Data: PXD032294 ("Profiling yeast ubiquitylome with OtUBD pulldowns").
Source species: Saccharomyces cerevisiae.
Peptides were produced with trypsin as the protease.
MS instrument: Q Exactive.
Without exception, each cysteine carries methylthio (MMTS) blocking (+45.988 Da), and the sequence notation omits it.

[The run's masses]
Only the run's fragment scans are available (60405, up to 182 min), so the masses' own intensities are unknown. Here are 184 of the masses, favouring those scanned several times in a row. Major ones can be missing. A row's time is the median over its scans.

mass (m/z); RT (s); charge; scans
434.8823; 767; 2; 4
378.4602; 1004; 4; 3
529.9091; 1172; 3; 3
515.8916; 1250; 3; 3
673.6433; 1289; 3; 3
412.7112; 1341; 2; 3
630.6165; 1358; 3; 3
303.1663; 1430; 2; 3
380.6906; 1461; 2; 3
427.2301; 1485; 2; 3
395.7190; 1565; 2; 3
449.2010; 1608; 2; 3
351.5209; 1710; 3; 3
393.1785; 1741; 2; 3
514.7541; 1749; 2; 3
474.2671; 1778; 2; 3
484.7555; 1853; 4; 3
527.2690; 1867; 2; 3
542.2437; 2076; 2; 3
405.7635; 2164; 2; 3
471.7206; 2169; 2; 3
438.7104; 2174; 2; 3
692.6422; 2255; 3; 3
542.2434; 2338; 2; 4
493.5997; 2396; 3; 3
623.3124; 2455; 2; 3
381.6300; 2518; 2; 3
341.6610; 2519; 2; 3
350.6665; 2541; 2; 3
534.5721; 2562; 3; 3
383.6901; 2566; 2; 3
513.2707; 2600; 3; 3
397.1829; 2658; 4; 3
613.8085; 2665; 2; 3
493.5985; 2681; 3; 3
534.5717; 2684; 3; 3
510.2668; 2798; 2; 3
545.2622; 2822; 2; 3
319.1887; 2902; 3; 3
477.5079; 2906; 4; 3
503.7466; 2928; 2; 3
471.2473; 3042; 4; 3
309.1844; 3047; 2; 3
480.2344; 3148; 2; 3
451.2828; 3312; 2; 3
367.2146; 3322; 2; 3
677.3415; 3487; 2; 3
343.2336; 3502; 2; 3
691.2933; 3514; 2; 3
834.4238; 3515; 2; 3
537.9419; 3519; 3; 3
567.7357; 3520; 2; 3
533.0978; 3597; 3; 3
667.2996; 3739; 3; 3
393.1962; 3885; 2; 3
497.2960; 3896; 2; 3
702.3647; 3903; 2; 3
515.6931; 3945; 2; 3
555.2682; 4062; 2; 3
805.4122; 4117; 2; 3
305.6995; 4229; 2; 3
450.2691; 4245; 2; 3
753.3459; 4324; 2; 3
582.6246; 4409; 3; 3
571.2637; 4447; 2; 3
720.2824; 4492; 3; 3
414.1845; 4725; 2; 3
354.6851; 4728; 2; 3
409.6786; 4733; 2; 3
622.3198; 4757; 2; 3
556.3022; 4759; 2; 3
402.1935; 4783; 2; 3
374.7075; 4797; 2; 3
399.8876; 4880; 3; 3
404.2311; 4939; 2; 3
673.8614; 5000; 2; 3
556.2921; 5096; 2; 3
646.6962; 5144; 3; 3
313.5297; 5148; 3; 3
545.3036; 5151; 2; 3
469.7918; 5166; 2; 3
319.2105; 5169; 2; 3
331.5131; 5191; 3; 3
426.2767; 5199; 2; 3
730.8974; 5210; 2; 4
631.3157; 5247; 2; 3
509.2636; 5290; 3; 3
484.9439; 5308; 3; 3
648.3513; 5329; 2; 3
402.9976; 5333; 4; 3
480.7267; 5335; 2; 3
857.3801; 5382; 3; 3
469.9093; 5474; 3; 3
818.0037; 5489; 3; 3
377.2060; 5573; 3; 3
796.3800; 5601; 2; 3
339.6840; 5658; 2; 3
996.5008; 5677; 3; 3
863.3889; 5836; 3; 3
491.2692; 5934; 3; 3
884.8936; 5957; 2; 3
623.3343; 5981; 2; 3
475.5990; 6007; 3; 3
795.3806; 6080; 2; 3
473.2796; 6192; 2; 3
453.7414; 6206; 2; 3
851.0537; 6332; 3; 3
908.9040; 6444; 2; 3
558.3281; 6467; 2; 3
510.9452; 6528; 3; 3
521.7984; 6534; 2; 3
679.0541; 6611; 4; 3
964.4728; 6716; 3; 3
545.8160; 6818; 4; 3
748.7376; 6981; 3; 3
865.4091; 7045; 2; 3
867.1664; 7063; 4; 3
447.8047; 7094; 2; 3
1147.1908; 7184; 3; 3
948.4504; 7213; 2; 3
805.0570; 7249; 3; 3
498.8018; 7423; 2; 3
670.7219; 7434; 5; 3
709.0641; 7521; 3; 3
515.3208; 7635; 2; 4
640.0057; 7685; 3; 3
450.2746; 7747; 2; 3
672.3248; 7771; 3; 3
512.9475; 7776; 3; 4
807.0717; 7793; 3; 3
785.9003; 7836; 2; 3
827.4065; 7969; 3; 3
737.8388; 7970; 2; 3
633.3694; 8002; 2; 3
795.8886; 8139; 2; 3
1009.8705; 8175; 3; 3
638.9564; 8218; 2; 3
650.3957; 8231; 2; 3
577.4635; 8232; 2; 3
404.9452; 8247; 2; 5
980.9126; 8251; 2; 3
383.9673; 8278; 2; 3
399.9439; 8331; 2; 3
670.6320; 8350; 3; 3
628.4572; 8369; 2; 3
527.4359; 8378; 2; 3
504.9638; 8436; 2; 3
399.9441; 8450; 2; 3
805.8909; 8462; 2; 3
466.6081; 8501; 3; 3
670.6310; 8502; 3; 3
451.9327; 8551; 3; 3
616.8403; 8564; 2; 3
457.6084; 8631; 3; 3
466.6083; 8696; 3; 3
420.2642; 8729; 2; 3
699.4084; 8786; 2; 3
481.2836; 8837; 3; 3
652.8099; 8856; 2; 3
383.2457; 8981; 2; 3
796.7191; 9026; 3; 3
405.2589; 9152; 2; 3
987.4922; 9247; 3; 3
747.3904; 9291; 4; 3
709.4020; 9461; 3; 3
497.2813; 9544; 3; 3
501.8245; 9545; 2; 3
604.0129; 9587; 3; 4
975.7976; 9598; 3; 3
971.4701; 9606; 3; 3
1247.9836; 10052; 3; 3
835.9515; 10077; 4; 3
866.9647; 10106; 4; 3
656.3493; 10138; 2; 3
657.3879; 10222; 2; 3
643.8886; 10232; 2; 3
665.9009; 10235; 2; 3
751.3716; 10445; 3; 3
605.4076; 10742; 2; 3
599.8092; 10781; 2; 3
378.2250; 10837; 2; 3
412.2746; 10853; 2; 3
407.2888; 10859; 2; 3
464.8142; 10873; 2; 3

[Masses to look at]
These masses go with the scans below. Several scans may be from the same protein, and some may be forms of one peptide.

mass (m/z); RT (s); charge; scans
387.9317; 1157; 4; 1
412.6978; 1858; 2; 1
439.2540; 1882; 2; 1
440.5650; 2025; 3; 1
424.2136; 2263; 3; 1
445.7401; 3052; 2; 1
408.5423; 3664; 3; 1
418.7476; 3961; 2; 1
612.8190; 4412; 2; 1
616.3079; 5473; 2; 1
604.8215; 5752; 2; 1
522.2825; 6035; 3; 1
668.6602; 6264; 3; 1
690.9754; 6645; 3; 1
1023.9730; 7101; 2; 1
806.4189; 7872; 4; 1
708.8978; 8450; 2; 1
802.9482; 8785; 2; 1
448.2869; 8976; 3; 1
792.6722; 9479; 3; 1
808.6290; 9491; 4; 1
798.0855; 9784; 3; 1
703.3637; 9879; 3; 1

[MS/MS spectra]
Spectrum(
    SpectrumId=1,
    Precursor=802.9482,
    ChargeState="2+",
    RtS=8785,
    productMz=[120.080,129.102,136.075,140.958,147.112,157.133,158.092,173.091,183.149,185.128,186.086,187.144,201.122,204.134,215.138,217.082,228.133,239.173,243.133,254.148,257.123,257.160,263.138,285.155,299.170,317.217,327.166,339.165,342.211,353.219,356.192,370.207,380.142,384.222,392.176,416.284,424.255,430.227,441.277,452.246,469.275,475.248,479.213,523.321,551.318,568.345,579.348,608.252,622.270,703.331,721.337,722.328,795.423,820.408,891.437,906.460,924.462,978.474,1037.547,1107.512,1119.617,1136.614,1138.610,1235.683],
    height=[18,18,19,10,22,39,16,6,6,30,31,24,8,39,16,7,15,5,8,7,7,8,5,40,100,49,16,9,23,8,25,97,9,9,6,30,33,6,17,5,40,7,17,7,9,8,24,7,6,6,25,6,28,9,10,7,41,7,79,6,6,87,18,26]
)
Sequences that fit:
- ALNAVVLESEYVLGK 99%
Fragment annotation: {"129.102": "y1-H2O", "136.075": "Imm-Y", "147.112": "y1", "157.133": "a2", "158.092": "int NA-CO", "185.128": "b2", "186.086": "int NA", "204.134": "y2", "215.138": "int LE-CO", "217.082": "int ES", "228.133": "int LN", "243.133": "int LE", "263.138": "int YV", "285.155": "int NAV", "299.170": "b3", "317.217": "y3", "342.211": "a4", "370.207": "b4", "380.142": "int SEY", "384.222": "int NAVV", "416.284": "y4", "441.277": "a5", "452.246": "b5-NH3", "469.275": "b5", "479.213": "int SEYV", "551.318": "b6-NH3", "568.345": "b6", "579.348": "y5", "795.423": "y7", "906.460": "y8-H2O", "924.462": "y8", "1037.547": "y9", "1136.614": "y10", "1235.683": "y11"}

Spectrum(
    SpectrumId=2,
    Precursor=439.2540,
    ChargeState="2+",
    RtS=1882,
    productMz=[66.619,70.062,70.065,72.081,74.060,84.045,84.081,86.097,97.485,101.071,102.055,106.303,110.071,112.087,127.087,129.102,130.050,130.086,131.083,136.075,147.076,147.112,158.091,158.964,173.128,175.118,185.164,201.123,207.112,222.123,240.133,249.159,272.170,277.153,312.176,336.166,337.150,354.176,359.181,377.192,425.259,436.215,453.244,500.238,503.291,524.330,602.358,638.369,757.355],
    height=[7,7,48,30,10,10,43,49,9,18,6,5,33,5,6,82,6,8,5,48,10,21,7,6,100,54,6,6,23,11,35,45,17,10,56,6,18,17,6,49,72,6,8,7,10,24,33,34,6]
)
Sequences that fit:
- (-17.03)-QKNVIHR 99%
Fragment annotation: {"72.081": "Imm-V", "84.045": "a1", "84.081": "Imm-K-NH3", "86.097": "Imm-L/I", "101.071": "Imm-Q", "110.071": "Imm-H", "112.087": "Imm-R-NH3", "158.091": "y1-NH3", "175.118": "y1", "222.123": "b2-H2O", "240.133": "b2", "312.176": "y2", "336.166": "b3-H2O", "337.150": "b3-NH3", "354.176": "b3", "425.259": "y3", "436.215": "b4-NH3", "453.244": "b4", "524.330": "y4", "638.369": "y5"}

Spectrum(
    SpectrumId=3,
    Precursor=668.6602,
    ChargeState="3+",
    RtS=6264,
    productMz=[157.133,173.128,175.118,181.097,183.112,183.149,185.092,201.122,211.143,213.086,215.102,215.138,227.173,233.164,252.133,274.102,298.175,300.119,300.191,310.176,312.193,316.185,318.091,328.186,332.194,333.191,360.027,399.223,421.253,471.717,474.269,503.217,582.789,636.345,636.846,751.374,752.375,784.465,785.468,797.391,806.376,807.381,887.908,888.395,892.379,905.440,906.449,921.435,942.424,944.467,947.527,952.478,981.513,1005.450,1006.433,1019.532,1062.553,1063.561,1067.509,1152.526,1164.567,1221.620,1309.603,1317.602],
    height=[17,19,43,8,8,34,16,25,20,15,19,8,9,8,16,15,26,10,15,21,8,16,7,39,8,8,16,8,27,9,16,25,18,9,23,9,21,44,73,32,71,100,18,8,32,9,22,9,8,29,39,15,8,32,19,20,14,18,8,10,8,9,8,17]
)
Sequences that fit:
- KVYSNTGGNHFNFDFVR via the M+2 peak 99%
Fragment annotation: {"175.118": "y1", "211.143": "b2-NH3", "421.253": "y3", "797.391": "y6", "806.376": "y14^2+", "887.908": "y15^2+", "921.435": "b9", "944.467": "y7", "1309.603": "y11"}

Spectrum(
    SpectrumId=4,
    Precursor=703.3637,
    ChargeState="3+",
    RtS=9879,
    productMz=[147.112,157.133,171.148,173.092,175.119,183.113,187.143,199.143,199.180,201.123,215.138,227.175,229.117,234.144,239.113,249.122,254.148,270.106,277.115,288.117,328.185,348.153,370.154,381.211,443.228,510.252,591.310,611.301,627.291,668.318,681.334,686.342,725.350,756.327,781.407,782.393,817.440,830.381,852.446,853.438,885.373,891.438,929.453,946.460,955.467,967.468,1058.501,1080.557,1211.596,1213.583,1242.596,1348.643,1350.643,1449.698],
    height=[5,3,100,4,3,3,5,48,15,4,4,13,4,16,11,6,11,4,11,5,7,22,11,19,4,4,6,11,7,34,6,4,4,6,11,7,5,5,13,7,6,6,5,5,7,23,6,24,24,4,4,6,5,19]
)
Sequences that fit:
- VVEFAITHMIDALGTEFSK 99%
Fragment annotation: {"147.112": "y1", "171.148": "a2", "187.143": "int IT-CO", "199.143": "b2", "201.123": "int VE-CO", "215.138": "int IT", "229.117": "int VE", "234.144": "y2", "239.113": "int TH", "249.122": "int EF-CO", "270.106": "int GTE-H2O", "277.115": "int EF", "288.117": "int GTE", "328.185": "b3", "348.153": "int EFA", "370.154": "int THM", "381.211": "y3", "510.252": "y4", "611.301": "y5", "668.318": "y6", "725.350": "y13^2+", "781.407": "y7", "852.446": "y8", "946.460": "y17-H2O^2+", "955.467": "y17^2+", "967.468": "y9", "1080.557": "y10", "1211.596": "y11", "1348.643": "y12", "1449.698": "y13"}

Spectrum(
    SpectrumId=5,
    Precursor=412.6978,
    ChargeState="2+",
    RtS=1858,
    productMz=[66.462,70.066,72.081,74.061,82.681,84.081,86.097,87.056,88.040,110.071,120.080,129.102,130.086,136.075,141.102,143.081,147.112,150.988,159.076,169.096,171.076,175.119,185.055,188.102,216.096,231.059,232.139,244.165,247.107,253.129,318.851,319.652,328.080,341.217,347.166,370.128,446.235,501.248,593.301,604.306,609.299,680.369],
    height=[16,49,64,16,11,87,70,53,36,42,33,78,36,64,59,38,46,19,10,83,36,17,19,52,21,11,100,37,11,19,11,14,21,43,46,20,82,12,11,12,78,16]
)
Sequences that fit:
- NTYVDGR 99%
Fragment annotation: {"72.081": "Imm-V", "74.061": "Imm-T", "87.056": "a1", "88.040": "Imm-D", "136.075": "Imm-Y", "175.119": "y1", "188.102": "a2", "216.096": "b2", "232.139": "y2", "347.166": "y3", "446.235": "y4", "609.299": "y5"}

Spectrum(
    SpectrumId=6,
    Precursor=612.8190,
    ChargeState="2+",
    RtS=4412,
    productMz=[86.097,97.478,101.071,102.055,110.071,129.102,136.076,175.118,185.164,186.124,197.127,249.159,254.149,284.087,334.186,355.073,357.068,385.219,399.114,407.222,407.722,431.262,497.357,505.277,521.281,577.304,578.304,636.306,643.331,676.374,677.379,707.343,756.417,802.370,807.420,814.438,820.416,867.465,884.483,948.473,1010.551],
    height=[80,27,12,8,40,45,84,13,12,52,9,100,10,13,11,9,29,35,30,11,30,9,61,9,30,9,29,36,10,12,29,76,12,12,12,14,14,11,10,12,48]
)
Sequences that fit:
- YIQIEM(+15.99)VGQK 98%
Fragment annotation: {"86.097": "Imm-L/I", "101.071": "Imm-Q", "102.055": "Imm-E", "129.102": "y1-H2O", "136.076": "Imm-Y", "249.159": "a2", "431.262": "y4", "578.304": "y5", "707.343": "y6", "820.416": "y7", "884.483": "y8-CH4SO", "948.473": "y8"}

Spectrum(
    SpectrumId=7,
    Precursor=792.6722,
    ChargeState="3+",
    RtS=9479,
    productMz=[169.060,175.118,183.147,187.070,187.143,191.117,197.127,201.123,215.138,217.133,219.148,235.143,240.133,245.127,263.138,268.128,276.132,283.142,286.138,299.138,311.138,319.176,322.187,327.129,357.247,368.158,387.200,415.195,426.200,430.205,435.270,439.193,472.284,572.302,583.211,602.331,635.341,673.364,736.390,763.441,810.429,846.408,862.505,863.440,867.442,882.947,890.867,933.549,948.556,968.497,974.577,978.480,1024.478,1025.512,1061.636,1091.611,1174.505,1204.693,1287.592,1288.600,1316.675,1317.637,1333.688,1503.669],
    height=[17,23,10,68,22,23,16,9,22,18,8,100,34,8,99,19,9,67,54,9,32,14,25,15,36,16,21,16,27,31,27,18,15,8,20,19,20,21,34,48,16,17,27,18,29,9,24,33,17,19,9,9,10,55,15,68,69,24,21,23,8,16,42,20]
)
Sequences that fit:
- EGVFYGACSELCGTGHANMPIK 99%
Fragment annotation: {"169.060": "b2-H2O", "187.070": "b2", "268.128": "b3-H2O", "286.138": "b3", "357.247": "y3", "368.158": "int FYG", "415.195": "b4-H2O", "439.193": "int FYGA", "602.331": "y5", "673.364": "y6", "810.429": "y7", "867.442": "y8", "890.867": "y17^2+", "968.497": "y9", "1025.512": "y10", "1174.505": "y11", "1287.592": "y12", "1288.600": "y12 13C", "1503.669": "y14"}

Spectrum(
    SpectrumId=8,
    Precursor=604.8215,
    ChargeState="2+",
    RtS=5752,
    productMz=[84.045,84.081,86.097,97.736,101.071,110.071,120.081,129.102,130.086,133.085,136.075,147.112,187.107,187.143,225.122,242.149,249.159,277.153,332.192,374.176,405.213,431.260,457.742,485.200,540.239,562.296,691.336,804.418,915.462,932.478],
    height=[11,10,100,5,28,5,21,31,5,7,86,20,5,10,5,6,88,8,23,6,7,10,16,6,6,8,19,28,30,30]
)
Against scan 6, this peptide measures about 15.99 Da lighter. The peaks in common include that scan's y4. Shifted by that mass: that scan's y5 to 562.296, y6 to 691.336, y7 to 804.418, y8 to 932.478.
Sequences that fit:
- YIQIEMVGQK 99%
Fragment annotation: {"84.045": "Imm-E-H2O", "84.081": "Imm-K-NH3", "86.097": "Imm-L/I", "101.071": "Imm-Q", "129.102": "y1-H2O", "130.086": "y1-NH3", "136.075": "Imm-Y", "147.112": "y1", "242.149": "int IQ", "249.159": "a2", "277.153": "b2", "332.192": "y3", "374.176": "int IEM", "405.213": "b3", "431.260": "y4", "457.742": "y8-H2O^2+", "562.296": "y5", "691.336": "y6", "804.418": "y7", "915.462": "y8-NH3", "932.478": "y8"}

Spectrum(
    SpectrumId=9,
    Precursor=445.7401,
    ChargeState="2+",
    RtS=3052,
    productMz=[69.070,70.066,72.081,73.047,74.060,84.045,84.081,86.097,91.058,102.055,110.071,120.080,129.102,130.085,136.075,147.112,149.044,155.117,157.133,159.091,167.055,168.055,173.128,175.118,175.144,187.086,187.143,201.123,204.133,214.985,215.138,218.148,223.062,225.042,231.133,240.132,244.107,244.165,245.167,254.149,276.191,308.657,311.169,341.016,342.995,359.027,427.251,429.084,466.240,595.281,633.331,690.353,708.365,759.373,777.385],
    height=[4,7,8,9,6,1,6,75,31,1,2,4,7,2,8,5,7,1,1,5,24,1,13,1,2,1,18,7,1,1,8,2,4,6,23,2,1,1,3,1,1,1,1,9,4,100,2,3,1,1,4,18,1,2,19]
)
Sequences that fit:
- ISGGERSGK 75%
Fragment annotation: {"84.045": "Imm-E-H2O", "84.081": "Imm-K-NH3", "86.097": "Imm-L/I", "102.055": "Imm-E", "129.102": "y1-H2O", "130.085": "y1-NH3", "147.112": "y1", "173.128": "a2", "201.123": "b2", "204.133": "y2", "240.132": "b3-H2O", "308.657": "y6-NH3^2+", "633.331": "y6", "690.353": "y7", "759.373": "y8-H2O", "777.385": "y8"}

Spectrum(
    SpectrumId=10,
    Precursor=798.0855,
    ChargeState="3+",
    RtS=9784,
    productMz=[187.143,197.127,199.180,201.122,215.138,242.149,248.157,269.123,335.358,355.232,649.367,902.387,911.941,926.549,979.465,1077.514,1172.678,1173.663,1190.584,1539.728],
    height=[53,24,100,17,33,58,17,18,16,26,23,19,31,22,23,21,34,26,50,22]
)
Sequences that fit:
- LIQLTPSVCSIISDVERNETK via the M+1 peak 90%
Fragment annotation: {"187.143": "int LT-CO", "197.127": "int LT-H2O", "199.180": "a2", "201.122": "int SI", "215.138": "int LT", "242.149": "int IQ", "248.157": "y2", "355.232": "b3", "911.941": "y16^2+", "1077.514": "y9", "1190.584": "y10", "1539.728": "y13"}

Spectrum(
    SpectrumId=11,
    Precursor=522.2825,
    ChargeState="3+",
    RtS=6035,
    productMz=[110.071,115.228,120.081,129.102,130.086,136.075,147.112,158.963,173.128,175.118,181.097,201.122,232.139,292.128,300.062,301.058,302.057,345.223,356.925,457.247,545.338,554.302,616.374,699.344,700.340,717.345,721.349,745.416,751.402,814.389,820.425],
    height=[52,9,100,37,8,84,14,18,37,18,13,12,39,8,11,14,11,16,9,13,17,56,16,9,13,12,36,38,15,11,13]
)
Sequences that fit:
- KQTESFVEATVLGR 99%
Fragment annotation: {"120.081": "b2-H2O^2+", "175.118": "y1", "232.139": "y2", "345.223": "y3", "545.338": "y5", "616.374": "y6", "721.349": "b6", "745.416": "y7"}

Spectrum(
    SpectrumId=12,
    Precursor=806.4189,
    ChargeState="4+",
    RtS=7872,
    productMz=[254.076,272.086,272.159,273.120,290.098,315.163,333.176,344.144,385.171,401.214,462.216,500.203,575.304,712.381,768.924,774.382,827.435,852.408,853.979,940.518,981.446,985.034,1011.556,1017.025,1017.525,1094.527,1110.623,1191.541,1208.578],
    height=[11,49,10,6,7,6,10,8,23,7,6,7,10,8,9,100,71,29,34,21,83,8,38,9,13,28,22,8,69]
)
Sequences that fit:
- SALDDLDKNDSTQIGIIANQVALPSKNPER 90%
Fragment annotation: {"272.159": "b3", "344.144": "int LDD", "401.214": "y3", "712.381": "y13^2+", "768.924": "y14^2+", "827.435": "y7", "853.979": "y16^2+", "940.518": "y8", "1011.556": "y9", "1110.623": "y10"}

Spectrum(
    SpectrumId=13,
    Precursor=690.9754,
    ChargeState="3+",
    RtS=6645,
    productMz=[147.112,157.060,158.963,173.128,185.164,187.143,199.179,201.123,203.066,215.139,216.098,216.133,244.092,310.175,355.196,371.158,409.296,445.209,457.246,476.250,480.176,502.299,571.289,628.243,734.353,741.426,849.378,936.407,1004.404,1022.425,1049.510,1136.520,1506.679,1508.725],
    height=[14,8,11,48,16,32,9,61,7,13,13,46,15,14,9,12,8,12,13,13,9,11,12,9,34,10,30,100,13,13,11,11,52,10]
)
Sequences that fit:
- ISCSKPTGDSLSDYNFYK 99%
Fragment annotation: {"147.112": "y1", "173.128": "a2", "201.123": "b2", "203.066": "int DS", "216.133": "int SK", "310.175": "y2", "371.158": "int PTGD", "457.246": "y3", "480.176": "int SDYN", "571.289": "y4", "734.353": "y5", "849.378": "y6", "936.407": "y7", "1004.404": "b10-H2O", "1022.425": "b10", "1049.510": "y8", "1136.520": "y9", "1506.679": "y13"}

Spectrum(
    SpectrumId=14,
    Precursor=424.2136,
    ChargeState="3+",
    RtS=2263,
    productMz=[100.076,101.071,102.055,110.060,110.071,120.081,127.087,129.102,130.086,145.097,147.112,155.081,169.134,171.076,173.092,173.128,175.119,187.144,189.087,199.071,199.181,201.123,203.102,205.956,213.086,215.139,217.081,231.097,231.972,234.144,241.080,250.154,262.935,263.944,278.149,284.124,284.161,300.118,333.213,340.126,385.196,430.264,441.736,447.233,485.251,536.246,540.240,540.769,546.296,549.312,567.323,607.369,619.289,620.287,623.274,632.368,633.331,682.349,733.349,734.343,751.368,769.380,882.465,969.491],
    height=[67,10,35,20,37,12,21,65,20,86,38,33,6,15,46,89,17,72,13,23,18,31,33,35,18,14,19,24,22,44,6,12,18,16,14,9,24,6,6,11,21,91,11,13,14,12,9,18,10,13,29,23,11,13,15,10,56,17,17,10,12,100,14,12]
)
Sequences that fit:
- ATESISDHPVSK 99%
Fragment annotation: {"102.055": "Imm-E", "110.071": "Imm-H", "129.102": "y1-H2O", "130.086": "y1-NH3", "145.097": "a2", "147.112": "y1", "155.081": "b2-H2O", "173.092": "b2", "173.128": "int SI-CO", "189.087": "int ES-CO", "199.071": "int ES-H2O", "201.123": "int SI", "203.102": "int TE-CO", "213.086": "int TE-H2O", "217.081": "int ES", "231.097": "int TE", "234.144": "y2", "284.124": "b3-H2O", "284.161": "int PVS", "333.213": "y3", "340.126": "int SDH", "385.196": "y7^2+", "430.264": "y4", "441.736": "y8^2+", "485.251": "y9^2+", "540.769": "y10-H2O^2+", "549.312": "y5-H2O", "567.323": "y5", "682.349": "y6", "751.368": "y7-H2O", "769.380": "y7", "882.465": "y8", "969.491": "y9"}

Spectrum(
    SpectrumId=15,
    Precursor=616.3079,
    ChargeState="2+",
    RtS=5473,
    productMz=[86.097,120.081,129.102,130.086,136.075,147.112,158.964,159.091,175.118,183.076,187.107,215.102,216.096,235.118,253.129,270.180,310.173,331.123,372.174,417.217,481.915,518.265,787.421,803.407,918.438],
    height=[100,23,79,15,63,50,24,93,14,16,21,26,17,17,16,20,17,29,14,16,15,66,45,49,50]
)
Sequences that fit:
- VDVDWVTNQR 99%
Fragment annotation: {"159.091": "Imm-W", "175.118": "y1", "187.107": "a2", "215.102": "b2", "417.217": "y3", "518.265": "y4", "803.407": "y6", "918.438": "y7"}

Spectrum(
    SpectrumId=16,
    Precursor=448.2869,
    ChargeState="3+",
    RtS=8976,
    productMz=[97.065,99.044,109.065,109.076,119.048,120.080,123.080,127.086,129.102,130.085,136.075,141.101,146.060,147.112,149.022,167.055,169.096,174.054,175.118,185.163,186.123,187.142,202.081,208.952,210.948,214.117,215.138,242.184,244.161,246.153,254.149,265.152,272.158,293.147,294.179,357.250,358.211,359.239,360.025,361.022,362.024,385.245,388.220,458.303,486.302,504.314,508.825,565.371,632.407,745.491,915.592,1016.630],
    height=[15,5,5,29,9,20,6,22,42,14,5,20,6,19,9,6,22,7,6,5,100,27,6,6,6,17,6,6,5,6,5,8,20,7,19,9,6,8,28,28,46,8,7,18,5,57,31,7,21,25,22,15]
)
Sequences that fit:
- NVITGLIKPLFK 99%
Fragment annotation: {"120.080": "Imm-F", "129.102": "y1-H2O", "130.085": "y1-NH3", "147.112": "y1", "186.123": "a2", "187.142": "int IT-CO", "214.117": "b2", "215.138": "int IT", "242.184": "int IK", "254.149": "int ITG-H2O", "272.158": "int ITG", "294.179": "y2", "358.211": "int PLF", "385.245": "int ITGL", "458.303": "y8^2+", "486.302": "y4-H2O", "504.314": "y4", "508.825": "y9^2+", "565.371": "y10^2+", "632.407": "y5", "745.491": "y6", "915.592": "y8"}

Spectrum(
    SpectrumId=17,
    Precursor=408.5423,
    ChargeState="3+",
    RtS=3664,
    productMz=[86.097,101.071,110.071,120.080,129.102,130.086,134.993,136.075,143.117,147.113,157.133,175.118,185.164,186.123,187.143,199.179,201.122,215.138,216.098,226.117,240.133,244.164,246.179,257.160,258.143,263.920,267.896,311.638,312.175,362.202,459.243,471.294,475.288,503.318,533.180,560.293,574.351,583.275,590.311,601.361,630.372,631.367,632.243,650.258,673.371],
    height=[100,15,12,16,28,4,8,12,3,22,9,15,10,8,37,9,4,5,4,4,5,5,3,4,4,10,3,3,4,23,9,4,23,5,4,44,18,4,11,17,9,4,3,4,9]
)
Sequences that fit:
- GKDCTVVISQK 99%
Fragment annotation: {"86.097": "Imm-L/I", "101.071": "Imm-Q", "129.102": "y1-H2O", "130.086": "y1-NH3", "147.113": "y1", "186.123": "b2", "257.160": "y2-H2O", "258.143": "y2-NH3", "362.202": "y3", "475.288": "y4", "533.180": "b5-H2O", "574.351": "y5", "632.243": "b6-H2O", "650.258": "b6"}

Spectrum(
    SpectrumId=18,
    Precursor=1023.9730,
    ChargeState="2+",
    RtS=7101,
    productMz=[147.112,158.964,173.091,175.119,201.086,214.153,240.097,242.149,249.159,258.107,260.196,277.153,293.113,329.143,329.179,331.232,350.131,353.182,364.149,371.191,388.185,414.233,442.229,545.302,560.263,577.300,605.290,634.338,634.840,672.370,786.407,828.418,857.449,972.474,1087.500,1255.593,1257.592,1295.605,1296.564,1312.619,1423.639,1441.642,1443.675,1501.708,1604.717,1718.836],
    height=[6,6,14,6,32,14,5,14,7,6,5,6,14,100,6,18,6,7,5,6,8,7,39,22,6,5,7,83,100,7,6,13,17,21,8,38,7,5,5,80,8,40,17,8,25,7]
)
Sequences that fit: no confident match

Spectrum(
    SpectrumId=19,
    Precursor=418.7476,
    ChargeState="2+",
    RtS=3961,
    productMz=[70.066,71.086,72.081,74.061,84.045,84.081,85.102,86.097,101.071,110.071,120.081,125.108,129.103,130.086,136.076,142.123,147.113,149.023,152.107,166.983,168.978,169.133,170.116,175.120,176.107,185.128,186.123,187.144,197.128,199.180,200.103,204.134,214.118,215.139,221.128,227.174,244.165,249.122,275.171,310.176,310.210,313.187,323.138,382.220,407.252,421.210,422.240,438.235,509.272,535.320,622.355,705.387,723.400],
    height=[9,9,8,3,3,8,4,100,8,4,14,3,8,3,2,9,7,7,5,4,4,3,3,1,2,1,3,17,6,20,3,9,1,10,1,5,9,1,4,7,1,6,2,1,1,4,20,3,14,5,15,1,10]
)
Sequences that fit:
- LTLAQYK 99%
Fragment annotation: {"74.061": "Imm-T", "84.045": "Imm-Q-NH3", "84.081": "Imm-K-NH3", "86.097": "Imm-L/I", "101.071": "Imm-Q", "129.103": "y1-H2O", "130.086": "y1-NH3", "136.076": "Imm-Y", "147.113": "y1", "185.128": "int LA", "187.144": "a2", "197.128": "b2-H2O", "200.103": "int AQ", "215.139": "b2", "310.176": "y2", "310.210": "b3-H2O", "313.187": "int LAQ", "421.210": "y3-NH3", "438.235": "y3", "509.272": "y4", "622.355": "y5", "705.387": "y6-H2O", "723.400": "y6"}

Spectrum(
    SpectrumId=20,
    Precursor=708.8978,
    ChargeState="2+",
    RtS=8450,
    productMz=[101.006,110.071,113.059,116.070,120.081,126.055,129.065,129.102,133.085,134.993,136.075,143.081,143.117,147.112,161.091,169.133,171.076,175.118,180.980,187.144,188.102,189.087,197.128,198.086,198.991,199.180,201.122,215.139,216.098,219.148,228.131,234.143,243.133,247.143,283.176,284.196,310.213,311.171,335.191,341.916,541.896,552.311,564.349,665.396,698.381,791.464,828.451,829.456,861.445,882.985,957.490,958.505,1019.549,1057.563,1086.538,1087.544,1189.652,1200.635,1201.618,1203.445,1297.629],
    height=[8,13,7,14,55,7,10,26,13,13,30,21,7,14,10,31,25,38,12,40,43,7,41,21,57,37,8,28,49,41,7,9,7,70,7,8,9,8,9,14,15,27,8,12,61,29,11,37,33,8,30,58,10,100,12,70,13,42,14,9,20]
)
Sequences that fit:
- FVIPVYPSLPER 85%
Fragment annotation: {"120.081": "Imm-F", "136.075": "Imm-Y", "175.118": "y1", "219.148": "a2", "247.143": "b2", "310.213": "int VIP", "698.381": "y6", "861.445": "y7", "1057.563": "y9"}

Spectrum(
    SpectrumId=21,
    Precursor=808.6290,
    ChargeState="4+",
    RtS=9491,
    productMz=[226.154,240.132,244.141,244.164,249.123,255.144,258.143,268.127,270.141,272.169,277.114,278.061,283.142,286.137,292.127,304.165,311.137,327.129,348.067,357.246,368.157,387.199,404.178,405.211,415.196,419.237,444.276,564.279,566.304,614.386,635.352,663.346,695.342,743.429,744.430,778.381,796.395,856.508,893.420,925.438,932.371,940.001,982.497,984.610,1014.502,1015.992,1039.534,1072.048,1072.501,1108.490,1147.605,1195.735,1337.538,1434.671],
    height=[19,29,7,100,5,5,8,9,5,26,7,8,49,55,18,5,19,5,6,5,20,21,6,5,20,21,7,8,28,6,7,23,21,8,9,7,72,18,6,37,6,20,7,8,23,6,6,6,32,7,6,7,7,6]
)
Sequences that fit:
- EGVFYGACSELCGTGHANM(+15.99)PIKIEAVSLPK via the M+2 peak 85%
Fragment annotation: {"226.154": "y2-H2O", "244.164": "y2", "258.143": "a3", "268.127": "b3-H2O", "278.061": "int GAC", "286.137": "b3", "292.127": "int YGA", "304.165": "int GVF", "357.246": "y3", "368.157": "int FYG", "415.196": "b4-H2O", "444.276": "y4", "614.386": "y6", "743.429": "y7", "744.430": "y7 13C", "856.508": "y8", "940.001": "y18^2+", "982.497": "y19-CH4SO^2+", "984.610": "y9", "1014.502": "y19^2+"}

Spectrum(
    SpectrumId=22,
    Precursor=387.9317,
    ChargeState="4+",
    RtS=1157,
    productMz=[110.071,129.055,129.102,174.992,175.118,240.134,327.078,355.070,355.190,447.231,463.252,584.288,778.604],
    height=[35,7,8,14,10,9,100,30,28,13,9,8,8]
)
Sequences that fit:
- LHHNQDGYHASNR 90%
Fragment annotation: {"110.071": "Imm-H", "175.118": "y1", "447.231": "y4", "584.288": "y5"}

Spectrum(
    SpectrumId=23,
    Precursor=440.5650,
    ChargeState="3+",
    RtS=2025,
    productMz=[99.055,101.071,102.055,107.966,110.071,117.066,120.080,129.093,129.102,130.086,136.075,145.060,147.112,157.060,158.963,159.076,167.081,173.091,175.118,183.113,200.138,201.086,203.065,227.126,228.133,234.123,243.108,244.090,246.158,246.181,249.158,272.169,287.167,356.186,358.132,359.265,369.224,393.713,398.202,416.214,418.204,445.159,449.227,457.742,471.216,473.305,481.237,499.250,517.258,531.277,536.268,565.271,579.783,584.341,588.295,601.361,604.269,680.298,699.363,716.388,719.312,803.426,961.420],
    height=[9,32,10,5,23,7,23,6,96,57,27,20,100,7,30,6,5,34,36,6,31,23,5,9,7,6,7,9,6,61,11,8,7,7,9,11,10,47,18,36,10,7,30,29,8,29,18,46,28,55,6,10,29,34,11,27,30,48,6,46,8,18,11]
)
Sequences that fit:
- KASETSDQNIVK 99%
Fragment annotation: {"101.071": "Imm-Q", "102.055": "Imm-E", "129.102": "y1-H2O", "130.086": "y1-NH3", "147.112": "y1", "159.076": "int AS", "183.113": "b2-NH3", "200.138": "b2", "203.065": "int SD", "228.133": "int NI", "243.108": "int QN", "244.090": "int DQ", "246.181": "y2", "287.167": "b3", "358.132": "int DQN", "359.265": "y3", "398.202": "b4-H2O", "416.214": "b4", "471.216": "int DQNI", "473.305": "y4", "499.250": "b5-H2O", "517.258": "b5", "584.341": "y5-NH3", "601.361": "y5", "699.363": "y6-NH3", "716.388": "y6", "719.312": "b7", "803.426": "y7", "961.420": "b9"}

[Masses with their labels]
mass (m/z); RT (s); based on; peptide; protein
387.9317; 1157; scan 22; LHHNQDGYHASNR; HRQ1
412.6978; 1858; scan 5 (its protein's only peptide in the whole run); NTYVDGR; YGL114W (rests on one peptide)
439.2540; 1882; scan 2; (-17.03)-QKNVIHR; RPL15A (or a close relative)
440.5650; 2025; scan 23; KASETSDQNIVK; UTP22
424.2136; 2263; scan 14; ATESISDHPVSK; CCC2
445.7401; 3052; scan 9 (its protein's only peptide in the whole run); ISGGERSGK (uncertain); FAF1, if the peptide is right (rests on one peptide)
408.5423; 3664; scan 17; GKDCTVVISQK; SCL1
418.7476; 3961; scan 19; LTLAQYK; UTP22
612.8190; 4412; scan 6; YIQIEM(+15.99)VGQK; UTP22
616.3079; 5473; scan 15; VDVDWVTNQR; HRQ1
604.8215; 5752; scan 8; YIQIEMVGQK; UTP22
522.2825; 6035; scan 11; KQTESFVEATVLGR; UTP22
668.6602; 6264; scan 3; KVYSNTGGNHFNFDFVR via the M+2 peak; UTP22
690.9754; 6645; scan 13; ISCSKPTGDSLSDYNFYK; UTP22
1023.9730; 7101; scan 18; unknown; -
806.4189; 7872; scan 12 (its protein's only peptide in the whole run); SALDDLDKNDSTQIGIIANQVALPSKNPER; RRN3 (rests on one peptide)
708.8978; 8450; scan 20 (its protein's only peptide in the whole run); FVIPVYPSLPER; TEL2 (rests on one peptide)
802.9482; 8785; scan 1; ALNAVVLESEYVLGK; CCC2
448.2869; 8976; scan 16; NVITGLIKPLFK; UTP22
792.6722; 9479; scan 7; EGVFYGACSELCGTGHANMPIK; COX2
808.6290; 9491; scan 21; EGVFYGACSELCGTGHANM(+15.99)PIKIEAVSLPK via the M+2 peak; COX2
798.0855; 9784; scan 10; LIQLTPSVCSIISDVERNETK via the M+1 peak; CCC2
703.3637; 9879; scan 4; VVEFAITHMIDALGTEFSK; SCL1

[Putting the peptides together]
- Scans 1, 10 and 14: 3 peptides of Copper-transporting ATPase (CCC2, P38995). These scans cover residues 404-424, 663-674 and 688-702 of its 1004 residues.
- Scans 3, 6, 8, 11, 13, 16, 19 and 23: 7 peptides of U3 small nucleolar RNA-associated protein 22 (UTP22, P53254). These scans cover residues 8-19, 270-287, 354-367, 580-589, 598-614, 1012-1018 and 1180-1191 of its 1237 residues.
- Scans 4 and 17: 2 peptides of Proteasome subunit alpha type-1 (SCL1, P21243). These scans cover residues 47-57 and 202-220 of its 252 residues.
- Scans 7 and 21: 2 peptides of Cytochrome c oxidase subunit 2 (COX2, P00410). These scans cover residues 214-243 of its 251 residues.
- Scans 15 and 22: 2 peptides of ATP-dependent helicase HRQ1 (HRQ1, Q05549). These scans cover residues 715-727 and 801-810 of its 1077 residues.